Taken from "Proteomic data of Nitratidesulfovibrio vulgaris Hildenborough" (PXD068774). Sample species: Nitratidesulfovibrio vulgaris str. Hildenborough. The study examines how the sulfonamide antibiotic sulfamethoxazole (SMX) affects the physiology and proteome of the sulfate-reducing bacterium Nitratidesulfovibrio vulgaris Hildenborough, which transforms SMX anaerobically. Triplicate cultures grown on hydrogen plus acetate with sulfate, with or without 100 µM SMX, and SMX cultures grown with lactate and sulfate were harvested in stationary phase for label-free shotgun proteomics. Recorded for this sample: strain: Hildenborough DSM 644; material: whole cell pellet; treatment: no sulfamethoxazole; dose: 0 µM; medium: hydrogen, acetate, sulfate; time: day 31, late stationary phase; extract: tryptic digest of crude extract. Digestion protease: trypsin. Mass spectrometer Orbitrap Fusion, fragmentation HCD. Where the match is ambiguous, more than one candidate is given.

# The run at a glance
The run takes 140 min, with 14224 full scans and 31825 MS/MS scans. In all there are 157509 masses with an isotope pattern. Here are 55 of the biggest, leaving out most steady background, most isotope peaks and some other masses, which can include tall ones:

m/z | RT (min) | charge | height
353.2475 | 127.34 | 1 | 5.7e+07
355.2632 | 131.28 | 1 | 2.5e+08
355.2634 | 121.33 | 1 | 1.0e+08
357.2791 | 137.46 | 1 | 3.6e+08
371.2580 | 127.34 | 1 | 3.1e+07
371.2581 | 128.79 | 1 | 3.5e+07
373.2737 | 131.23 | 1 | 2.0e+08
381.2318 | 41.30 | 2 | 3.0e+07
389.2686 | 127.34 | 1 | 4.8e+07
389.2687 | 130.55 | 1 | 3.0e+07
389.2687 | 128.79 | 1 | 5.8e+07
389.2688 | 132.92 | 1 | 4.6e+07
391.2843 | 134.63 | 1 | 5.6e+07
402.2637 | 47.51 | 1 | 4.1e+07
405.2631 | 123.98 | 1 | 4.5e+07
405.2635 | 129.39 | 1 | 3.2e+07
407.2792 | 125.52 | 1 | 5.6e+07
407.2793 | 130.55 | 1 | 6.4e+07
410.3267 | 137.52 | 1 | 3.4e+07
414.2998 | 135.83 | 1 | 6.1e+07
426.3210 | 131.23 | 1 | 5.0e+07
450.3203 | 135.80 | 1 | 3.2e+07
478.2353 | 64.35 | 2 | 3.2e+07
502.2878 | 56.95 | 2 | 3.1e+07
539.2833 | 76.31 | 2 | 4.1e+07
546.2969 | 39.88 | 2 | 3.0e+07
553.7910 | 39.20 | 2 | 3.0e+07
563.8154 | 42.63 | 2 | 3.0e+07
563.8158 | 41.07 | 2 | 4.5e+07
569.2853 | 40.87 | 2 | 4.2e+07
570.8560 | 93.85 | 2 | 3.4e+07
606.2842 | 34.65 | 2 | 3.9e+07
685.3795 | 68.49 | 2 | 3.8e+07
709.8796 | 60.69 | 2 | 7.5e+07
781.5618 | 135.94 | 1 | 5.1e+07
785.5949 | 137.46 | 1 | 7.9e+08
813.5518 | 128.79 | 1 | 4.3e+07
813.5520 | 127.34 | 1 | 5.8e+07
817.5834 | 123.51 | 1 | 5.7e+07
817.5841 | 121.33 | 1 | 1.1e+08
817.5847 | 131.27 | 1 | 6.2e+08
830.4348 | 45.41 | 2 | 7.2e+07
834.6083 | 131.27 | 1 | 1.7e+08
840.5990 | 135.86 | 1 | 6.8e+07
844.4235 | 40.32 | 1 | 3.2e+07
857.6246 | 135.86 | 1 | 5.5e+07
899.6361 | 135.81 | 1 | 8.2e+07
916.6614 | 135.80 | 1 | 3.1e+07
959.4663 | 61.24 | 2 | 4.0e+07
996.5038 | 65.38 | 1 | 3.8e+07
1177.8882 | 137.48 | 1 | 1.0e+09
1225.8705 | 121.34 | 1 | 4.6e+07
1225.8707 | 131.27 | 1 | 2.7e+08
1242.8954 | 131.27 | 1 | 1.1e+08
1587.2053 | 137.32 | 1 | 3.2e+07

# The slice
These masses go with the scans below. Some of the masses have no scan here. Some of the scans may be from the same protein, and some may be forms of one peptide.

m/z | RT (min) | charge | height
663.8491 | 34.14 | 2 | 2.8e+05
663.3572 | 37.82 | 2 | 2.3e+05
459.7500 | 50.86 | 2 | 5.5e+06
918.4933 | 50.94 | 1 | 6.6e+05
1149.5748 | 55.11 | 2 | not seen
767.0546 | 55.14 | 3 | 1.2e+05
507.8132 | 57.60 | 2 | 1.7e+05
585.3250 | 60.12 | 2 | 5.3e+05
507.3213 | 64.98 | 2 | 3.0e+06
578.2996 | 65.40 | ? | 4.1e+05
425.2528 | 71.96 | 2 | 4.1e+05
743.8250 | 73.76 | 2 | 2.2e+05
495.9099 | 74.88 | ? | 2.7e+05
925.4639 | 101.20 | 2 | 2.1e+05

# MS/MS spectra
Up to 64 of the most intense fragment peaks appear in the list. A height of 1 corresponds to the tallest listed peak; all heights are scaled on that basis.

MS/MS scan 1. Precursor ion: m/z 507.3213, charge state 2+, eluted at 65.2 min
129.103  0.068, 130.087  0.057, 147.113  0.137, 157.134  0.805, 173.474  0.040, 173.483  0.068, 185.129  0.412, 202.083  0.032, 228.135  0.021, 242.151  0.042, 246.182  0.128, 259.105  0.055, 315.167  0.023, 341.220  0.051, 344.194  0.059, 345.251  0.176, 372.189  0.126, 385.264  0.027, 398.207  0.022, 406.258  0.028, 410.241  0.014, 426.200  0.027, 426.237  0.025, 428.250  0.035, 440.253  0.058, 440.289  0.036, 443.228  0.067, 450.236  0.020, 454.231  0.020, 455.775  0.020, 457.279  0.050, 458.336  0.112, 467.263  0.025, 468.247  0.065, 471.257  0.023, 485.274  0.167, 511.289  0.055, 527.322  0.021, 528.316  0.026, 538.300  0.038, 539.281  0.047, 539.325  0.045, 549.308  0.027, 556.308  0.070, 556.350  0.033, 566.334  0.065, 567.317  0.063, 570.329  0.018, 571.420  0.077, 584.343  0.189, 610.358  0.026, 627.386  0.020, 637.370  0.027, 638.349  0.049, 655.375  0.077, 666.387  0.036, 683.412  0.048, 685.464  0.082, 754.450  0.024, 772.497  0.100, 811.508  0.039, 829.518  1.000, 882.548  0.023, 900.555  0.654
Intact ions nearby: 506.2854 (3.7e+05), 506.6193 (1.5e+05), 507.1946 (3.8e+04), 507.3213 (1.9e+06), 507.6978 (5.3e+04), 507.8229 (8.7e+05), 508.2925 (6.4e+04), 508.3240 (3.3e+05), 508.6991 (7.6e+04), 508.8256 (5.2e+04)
Peak annotations: 147.113 -> y1 +K; 246.182 -> y2 +V; 345.251 -> y3 +V; 458.336 -> y4 +L; 571.420 -> y5 +L; 685.464 -> y6 +N; 772.497 -> y7 +S; 829.518 -> y8 +G; 900.555 -> y9 +A; 185.129 -> b2 +LA; 242.151 -> b3 +G; 443.228 -> b5 +SN; 556.308 -> b6 +L; 129.103 -> y1-H2O; 130.087 -> y1-NH3; 811.508 -> y8-H2O; 406.258 -> y8-H2O(2+); 882.548 -> y9-H2O; 426.200 -> b5-NH3; 538.300 -> b6-H2O; 539.281 -> b6-NH3; 157.134 -> a2; 528.316 -> a6; 202.083 -> internal SN; 228.135 -> internal NL; 259.105 -> internal GSN; 315.167 -> internal SNL; 341.220 -> internal NLL; 372.189 -> internal GSNL; 428.250 -> internal SNLL; 440.289 -> internal NLLV
Proposed peptide: LAGSNLLVVK - secure, 99%
Source protein: Large ribosomal subunit protein uL4 (rplD, Q72CH9)

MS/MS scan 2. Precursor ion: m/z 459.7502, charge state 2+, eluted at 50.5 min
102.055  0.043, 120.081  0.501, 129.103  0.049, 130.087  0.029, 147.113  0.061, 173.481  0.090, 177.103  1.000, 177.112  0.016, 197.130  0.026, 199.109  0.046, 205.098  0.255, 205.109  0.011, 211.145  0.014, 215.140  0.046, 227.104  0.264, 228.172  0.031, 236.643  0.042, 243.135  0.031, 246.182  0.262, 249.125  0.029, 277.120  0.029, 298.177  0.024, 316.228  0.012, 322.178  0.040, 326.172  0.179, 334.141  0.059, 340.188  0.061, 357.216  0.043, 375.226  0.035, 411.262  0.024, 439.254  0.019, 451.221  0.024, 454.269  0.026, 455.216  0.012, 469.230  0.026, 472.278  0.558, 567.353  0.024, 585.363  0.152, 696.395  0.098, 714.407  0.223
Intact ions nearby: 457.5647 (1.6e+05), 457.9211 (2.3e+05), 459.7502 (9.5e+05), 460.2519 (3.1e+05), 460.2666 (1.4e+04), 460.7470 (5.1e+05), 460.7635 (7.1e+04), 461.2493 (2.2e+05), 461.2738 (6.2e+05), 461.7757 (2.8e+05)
Peak annotations: 147.113 -> y1 +K; 246.182 -> y2 +V; 375.226 -> y3 +E; 472.278 -> y4 +P; 236.643 -> y4(2+); 585.363 -> y5 +L; 714.407 -> y6 +E; 205.098 -> b2 +GF; 334.141 -> b3 +E; 129.103 -> y1-H2O; 130.087 -> y1-NH3; 228.172 -> y2-H2O; 357.216 -> y3-H2O; 454.269 -> y4-H2O; 567.353 -> y5-H2O; 696.395 -> y6-H2O; 177.103 -> a2; 199.109 -> internal PE-CO; 211.145 -> internal LP; 215.140 -> internal EL-CO; 227.104 -> internal PE; 243.135 -> internal EL; 249.125 -> internal FE-CO; 277.120 -> internal FE; 322.178 -> internal ELP-H2O; 326.172 -> internal PEV; 340.188 -> internal ELP; 439.254 -> internal LPEV; 469.230 -> internal ELPE; 102.055 -> imm E; 120.081 -> imm F
Proposed peptide: GFELPEVK - secure, 99%
Source protein: Large ribosomal subunit protein uL4 (rplD, Q72CH9)

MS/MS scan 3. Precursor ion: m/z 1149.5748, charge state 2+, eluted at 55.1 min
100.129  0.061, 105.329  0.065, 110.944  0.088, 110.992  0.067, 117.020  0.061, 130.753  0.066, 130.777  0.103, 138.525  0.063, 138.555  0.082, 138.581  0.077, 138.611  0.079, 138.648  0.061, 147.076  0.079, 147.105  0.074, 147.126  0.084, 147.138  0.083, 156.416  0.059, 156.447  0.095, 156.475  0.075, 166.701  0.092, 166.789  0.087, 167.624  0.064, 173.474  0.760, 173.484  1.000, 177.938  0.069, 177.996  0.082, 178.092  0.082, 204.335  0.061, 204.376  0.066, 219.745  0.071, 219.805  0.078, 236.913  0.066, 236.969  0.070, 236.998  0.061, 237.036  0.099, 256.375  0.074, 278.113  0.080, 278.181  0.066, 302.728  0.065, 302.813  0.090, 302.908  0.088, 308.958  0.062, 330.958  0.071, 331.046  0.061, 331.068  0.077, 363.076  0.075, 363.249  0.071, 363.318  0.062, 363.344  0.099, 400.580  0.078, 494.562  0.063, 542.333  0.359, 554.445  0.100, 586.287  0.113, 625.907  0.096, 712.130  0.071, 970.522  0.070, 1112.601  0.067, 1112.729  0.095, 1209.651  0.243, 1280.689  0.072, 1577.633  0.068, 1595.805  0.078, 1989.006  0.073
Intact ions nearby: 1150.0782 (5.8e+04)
Peak annotations: 542.333 -> y5; 970.522 -> y9; 1112.601 -> y11 +AA; 1209.651 -> y12 +P; 1280.689 -> y13 +A; 1595.805 -> y16 +ADE; 586.287 -> b7-H2O
Proposed peptide: SGATSTVVADEAPAAVEEAPLQGK - probable, 90%
Source protein: Tetratricopeptide repeat protein (DVU_1843, Q72AZ7)

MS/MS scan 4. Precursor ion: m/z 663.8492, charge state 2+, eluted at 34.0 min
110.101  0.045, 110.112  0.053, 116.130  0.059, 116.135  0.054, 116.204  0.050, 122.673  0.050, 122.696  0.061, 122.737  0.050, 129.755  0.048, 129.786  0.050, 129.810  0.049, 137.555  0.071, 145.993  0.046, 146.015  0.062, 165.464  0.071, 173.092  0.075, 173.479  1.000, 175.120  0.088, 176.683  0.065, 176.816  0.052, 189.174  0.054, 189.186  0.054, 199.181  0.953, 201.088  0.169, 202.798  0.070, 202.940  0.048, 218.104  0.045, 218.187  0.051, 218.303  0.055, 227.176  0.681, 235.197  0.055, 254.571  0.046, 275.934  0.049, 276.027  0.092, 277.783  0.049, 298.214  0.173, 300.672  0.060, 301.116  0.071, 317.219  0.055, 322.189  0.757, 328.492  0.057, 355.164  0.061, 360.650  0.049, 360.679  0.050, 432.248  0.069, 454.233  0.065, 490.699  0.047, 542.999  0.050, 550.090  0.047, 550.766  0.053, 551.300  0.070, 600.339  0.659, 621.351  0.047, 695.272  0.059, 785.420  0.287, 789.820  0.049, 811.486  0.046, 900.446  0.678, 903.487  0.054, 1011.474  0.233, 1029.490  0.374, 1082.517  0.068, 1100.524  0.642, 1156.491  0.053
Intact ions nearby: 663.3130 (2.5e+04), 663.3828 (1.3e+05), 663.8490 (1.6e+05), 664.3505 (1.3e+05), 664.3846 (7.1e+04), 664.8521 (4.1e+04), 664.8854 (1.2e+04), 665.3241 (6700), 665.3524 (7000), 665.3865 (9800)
Peak annotations: 317.219 -> y3 +AVK; 432.248 -> y4 +D; 600.339 -> y6 +PA; 300.672 -> y6(2+); 785.420 -> y8 +GQ; 900.446 -> y9 +N[Deamidated]; 1029.490 -> y10 +E; 1100.524 -> y11 +A; 550.766 -> y11(2+); 227.176 -> b2 +LL; 298.214 -> b3 +A; 1011.474 -> y10-H2O; 1082.517 -> y11-H2O; 199.181 -> a2; 173.092 -> internal AE-CO; 201.088 -> internal AE; 301.116 -> internal N[Deamidated]GQ; 355.164 -> internal PADA; 454.233 -> internal PADAV
Proposed peptide: LLAEN[Deamidated]GQPADAVK - secure, 99%
Source protein: Tetratricopeptide repeat protein (DVU_1843, Q72AZ7)

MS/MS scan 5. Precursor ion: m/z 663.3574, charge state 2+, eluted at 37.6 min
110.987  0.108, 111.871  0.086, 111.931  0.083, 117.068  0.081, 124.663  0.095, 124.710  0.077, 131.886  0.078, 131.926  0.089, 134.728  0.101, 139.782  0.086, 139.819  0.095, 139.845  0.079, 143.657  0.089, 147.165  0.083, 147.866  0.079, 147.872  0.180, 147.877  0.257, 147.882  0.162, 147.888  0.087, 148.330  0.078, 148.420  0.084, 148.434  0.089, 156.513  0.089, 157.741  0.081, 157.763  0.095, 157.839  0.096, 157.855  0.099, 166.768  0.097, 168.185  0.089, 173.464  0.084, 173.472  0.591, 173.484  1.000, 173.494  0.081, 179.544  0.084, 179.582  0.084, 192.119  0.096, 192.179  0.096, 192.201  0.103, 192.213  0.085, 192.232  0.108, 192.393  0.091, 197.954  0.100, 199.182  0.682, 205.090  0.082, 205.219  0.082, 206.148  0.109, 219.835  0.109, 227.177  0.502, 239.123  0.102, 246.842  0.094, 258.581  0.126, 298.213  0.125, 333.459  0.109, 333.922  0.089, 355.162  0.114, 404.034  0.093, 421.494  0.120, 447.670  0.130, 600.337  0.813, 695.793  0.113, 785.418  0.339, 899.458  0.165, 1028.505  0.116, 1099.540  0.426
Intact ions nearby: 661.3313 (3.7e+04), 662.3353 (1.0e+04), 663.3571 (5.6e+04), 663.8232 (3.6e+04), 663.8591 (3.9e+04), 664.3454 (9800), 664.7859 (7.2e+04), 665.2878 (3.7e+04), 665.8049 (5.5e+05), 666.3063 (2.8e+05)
Against scan 4, this peptide measures about 0.98 Da lighter. Shared peaks include scan 4's b2, b3, y6 and y8. Shifted by that mass: scan 4's y9 to 899.458, y10 to 1028.505, y11 to 1099.540.
Peak annotations: 600.337 -> y6; 785.418 -> y8 +GQ; 899.458 -> y9 +N; 1028.505 -> y10 +E; 1099.540 -> y11 +A; 227.177 -> b2 +LL; 298.213 -> b3 +A; 199.182 -> a2; 355.162 -> internal PADA
Proposed peptide: LLAENGQPADAVK - probable, 90%
Source protein: Tetratricopeptide repeat protein (DVU_1843, Q72AZ7)

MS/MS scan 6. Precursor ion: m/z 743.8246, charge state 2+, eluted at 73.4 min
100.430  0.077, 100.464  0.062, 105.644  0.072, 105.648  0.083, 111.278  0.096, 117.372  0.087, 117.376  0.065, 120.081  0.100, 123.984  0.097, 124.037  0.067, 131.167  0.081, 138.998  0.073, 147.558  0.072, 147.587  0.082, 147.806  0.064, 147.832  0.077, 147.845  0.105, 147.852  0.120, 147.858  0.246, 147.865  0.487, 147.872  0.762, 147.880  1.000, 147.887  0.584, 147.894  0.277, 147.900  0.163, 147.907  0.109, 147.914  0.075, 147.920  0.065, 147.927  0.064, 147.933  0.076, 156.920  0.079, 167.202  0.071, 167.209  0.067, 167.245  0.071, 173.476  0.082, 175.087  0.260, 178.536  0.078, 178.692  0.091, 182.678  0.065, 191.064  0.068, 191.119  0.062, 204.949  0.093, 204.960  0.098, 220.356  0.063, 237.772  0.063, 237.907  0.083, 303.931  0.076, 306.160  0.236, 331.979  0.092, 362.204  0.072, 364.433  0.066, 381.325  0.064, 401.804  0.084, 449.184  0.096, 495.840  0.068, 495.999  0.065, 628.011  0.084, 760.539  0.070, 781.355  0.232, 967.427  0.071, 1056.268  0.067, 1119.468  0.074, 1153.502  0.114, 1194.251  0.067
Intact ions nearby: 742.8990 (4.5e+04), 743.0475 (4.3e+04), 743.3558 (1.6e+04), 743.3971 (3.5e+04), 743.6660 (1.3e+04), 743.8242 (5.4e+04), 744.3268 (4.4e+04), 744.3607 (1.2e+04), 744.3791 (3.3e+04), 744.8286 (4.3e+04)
Peak annotations: 362.204 -> y4; 781.355 -> y8; 967.427 -> y9 +W; 1153.502 -> y11 +DA; 449.184 -> b3 +FWD; 306.160 -> a2; 120.081 -> imm F
Proposed peptide: FWDAWSAC[Carbamidomethyl]TASGK - probable, 90%
Source protein: Tetratricopeptide repeat protein (DVU_1843, Q72AZ7)

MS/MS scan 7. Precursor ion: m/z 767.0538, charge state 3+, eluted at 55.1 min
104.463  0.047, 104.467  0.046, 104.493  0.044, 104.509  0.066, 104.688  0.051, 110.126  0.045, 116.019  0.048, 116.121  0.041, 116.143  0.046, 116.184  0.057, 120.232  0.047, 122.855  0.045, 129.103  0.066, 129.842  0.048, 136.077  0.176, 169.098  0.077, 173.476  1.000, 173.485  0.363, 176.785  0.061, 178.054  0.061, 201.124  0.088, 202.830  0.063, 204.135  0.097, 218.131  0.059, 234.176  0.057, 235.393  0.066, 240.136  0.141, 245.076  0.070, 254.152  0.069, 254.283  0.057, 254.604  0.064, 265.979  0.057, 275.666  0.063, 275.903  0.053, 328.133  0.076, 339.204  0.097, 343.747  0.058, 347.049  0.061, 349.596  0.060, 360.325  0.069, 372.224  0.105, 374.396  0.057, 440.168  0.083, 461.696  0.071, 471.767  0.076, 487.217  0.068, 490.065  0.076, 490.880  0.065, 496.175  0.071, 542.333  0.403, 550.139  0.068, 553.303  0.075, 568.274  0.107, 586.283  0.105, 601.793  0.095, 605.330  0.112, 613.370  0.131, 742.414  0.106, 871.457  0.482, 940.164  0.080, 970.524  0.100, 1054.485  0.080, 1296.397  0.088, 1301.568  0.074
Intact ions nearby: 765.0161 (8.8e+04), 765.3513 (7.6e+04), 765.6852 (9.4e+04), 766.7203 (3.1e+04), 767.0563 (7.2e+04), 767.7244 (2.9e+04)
Peak annotations: 204.135 -> y2 +GK; 542.333 -> y5 +PLQ; 613.370 -> y6 +A; 742.414 -> y7 +E; 871.457 -> y8 +E; 970.524 -> y9 +V; 605.330 -> y12(2+) +PAA; 129.103 -> y1-H2O; 487.217 -> b6-H2O; 586.283 -> b7-H2O; 240.136 -> internal APA; 339.204 -> internal PLQ
Proposed peptide: SGATSTVVADEAPAAVEEAPLQGK selected as M+1 - probable, 90%
Source protein: Tetratricopeptide repeat protein (DVU_1843, Q72AZ7)

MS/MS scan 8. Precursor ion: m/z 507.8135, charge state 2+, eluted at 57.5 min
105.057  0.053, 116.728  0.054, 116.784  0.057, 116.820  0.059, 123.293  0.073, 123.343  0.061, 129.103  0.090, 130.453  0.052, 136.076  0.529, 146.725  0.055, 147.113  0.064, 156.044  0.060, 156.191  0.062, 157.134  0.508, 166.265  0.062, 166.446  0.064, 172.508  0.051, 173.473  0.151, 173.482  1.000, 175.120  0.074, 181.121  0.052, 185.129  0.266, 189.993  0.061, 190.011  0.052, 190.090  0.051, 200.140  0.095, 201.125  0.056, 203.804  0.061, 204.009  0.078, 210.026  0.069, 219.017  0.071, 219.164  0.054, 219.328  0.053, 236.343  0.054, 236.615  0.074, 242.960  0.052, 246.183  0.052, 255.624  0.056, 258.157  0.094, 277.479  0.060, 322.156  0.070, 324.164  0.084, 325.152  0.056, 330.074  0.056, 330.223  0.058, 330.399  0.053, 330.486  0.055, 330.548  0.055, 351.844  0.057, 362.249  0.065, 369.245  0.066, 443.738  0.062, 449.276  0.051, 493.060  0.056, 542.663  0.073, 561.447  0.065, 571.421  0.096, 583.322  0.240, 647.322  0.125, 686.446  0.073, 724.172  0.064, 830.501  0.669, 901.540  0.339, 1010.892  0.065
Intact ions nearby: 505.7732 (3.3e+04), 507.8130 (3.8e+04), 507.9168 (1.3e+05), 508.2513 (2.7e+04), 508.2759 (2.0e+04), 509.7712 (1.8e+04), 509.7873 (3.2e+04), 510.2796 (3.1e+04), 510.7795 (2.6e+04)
Compared with scan 1, this peptide measures about 0.98 Da heavier. The peaks in common include scan 1's b2, y1, y2 and y5. Moved by the same mass: scan 1's y6 to 686.446, y8 to 830.501, y9 to 901.540.
Peak annotations: 147.113 -> y1 +K; 246.183 -> y2 +V; 571.421 -> y5 +LLV; 686.446 -> y6 +N[Deamidated]; 830.501 -> y8 +GS; 901.540 -> y9 +A; 185.129 -> b2 +LA; 129.103 -> y1-H2O; 157.134 -> a2
Proposed peptide: LAGSN[Deamidated]LLVVK - secure, 98%
Source protein: Large ribosomal subunit protein uL4 (rplD, Q72CH9)

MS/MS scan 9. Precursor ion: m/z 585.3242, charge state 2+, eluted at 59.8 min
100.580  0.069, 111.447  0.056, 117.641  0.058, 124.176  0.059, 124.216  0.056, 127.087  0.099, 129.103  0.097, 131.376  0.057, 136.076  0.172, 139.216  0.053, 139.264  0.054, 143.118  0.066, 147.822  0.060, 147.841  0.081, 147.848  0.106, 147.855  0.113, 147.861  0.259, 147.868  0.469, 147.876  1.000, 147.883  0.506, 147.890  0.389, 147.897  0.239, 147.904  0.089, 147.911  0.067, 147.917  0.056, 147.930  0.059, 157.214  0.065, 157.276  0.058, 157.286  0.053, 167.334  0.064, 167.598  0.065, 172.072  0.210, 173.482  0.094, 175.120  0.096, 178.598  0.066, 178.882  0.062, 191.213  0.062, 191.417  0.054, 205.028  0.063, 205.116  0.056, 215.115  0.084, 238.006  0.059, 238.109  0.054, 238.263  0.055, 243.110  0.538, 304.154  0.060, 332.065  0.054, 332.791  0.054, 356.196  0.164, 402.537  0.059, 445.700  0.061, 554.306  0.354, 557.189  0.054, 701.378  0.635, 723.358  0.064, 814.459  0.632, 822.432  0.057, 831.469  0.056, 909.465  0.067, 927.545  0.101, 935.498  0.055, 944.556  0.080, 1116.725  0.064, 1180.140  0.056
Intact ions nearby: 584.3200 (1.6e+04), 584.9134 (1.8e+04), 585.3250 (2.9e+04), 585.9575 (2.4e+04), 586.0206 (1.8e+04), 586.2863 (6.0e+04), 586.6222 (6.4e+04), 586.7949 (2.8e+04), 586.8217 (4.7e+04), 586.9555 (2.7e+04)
Peak annotations: 175.120 -> y1 +R; 554.306 -> y5; 701.378 -> y6 +F; 814.459 -> y7 +I; 927.545 -> y8 +I; 172.072 -> b2 +[Carbamidomethyl]-GG; 243.110 -> b3 +A; 356.196 -> b4 +I; 215.115 -> a3
Proposed peptide: [Carbamidomethyl]-GGAIIFGPQPR - favoured, 65%; alternatively none of these - outside chance, 35%
Source protein: Large ribosomal subunit protein uL4 (rplD, Q72CH9), if the peptide is right

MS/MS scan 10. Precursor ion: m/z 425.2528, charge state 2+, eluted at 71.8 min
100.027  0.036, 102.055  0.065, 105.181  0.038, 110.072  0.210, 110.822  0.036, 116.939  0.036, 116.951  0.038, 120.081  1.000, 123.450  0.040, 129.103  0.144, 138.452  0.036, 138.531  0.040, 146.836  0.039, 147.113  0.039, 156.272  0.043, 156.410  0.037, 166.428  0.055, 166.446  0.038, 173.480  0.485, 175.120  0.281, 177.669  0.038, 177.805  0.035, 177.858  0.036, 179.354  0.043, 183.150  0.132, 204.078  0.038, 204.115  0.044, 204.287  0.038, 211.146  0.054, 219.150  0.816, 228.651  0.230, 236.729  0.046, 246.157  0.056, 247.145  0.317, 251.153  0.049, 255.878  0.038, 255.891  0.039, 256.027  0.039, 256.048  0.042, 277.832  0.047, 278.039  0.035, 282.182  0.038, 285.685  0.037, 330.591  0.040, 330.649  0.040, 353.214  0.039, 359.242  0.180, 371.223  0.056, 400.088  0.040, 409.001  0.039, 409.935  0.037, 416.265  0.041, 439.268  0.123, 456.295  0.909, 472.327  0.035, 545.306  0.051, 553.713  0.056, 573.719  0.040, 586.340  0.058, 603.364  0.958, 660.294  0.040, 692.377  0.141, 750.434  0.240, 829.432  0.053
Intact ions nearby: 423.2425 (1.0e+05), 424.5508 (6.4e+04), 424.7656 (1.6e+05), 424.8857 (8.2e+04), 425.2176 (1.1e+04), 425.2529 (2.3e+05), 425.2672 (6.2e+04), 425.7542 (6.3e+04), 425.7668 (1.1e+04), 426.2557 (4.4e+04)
Peak annotations: 175.120 -> y1 +R; 246.157 -> y2 +A; 359.242 -> y3 +L; 456.295 -> y4 +P; 228.651 -> y4(2+); 603.364 -> y5 +F; 750.434 -> y6 +F; 247.145 -> b2 +VF; 439.268 -> y4-NH3; 586.340 -> b5-H2O; 219.150 -> a2; 183.150 -> internal PL-CO; 211.146 -> internal PL; 282.182 -> internal PLA; 120.081 -> imm F
Proposed peptide: VFFPLAR - secure, 99%
Source protein: Tetratricopeptide repeat protein (DVU_1843, Q72AZ7)
Further peaks fit a co-eluting peptide: AEELHFELQR (3+, m/z 424.55): 416.265 -> y3; 545.306 -> y4; 692.377 -> y5; 829.432 -> y6

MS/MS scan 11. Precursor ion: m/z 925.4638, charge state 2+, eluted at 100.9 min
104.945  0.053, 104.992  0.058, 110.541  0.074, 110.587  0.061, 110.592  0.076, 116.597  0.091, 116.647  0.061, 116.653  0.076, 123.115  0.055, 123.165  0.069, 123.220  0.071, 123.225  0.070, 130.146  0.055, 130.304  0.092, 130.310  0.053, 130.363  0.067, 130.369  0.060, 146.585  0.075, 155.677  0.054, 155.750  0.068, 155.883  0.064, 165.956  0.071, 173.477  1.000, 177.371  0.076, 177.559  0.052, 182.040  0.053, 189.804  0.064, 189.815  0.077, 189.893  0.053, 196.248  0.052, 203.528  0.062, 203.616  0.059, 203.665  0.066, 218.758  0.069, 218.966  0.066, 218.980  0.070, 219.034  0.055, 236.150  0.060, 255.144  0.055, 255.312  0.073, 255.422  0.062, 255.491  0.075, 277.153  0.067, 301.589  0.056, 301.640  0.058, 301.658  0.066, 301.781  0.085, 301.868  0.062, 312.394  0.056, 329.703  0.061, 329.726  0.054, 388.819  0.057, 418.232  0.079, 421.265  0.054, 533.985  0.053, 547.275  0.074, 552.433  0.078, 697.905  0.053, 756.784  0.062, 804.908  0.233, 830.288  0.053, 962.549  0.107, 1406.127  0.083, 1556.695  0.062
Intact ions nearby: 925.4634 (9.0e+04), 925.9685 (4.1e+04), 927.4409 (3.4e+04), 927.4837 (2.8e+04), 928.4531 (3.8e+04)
Peak annotations: 418.232 -> y4; 547.275 -> y5 +E
Proposed peptide: IEWYQEVLELEPSSK - uncertain, 60%; alternatively none of these - uncertain, 40%
Source protein: Tetratricopeptide repeat protein (DVU_1843, Q72AZ7), if the peptide is right

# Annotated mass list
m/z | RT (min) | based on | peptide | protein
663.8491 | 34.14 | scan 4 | LLAEN[Deamidated]GQPADAVK | Tetratricopeptide repeat protein (Q72AZ7)
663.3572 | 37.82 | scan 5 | LLAENGQPADAVK | Tetratricopeptide repeat protein (Q72AZ7)
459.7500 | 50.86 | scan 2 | GFELPEVK | rplD
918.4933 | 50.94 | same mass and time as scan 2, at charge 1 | GFELPEVK | rplD
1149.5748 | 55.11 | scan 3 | SGATSTVVADEAPAAVEEAPLQGK | Tetratricopeptide repeat protein (Q72AZ7)
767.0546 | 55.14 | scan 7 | SGATSTVVADEAPAAVEEAPLQGK selected as M+1 | Tetratricopeptide repeat protein (Q72AZ7)
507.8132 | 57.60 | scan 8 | LAGSN[Deamidated]LLVVK | rplD
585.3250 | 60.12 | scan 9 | [Carbamidomethyl]-GGAIIFGPQPR (uncertain) | rplD, if the peptide is right
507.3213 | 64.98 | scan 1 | LAGSNLLVVK | rplD
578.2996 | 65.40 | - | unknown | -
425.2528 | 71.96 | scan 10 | VFFPLAR | Tetratricopeptide repeat protein (Q72AZ7)
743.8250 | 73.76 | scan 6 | FWDAWSAC[Carbamidomethyl]TASGK | Tetratricopeptide repeat protein (Q72AZ7)
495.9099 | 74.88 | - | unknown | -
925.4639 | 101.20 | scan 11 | IEWYQEVLELEPSSK (uncertain) | Tetratricopeptide repeat protein (Q72AZ7), if the peptide is right

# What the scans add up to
- Scans 1, 2 and 8: 2 peptides of Large ribosomal subunit protein uL4 (rplD, Q72CH9). These scans cover residues 118-135 of its 206 residues. Scan 9 may belong here too.
- Scans 3, 4, 5, 6, 7 and 10: 4 peptides of Tetratricopeptide repeat protein (DVU_1843, Q72AZ7). These scans cover residues 20-39, 88-100 and 274-297 of its 317 residues. Scan 11 may belong here too.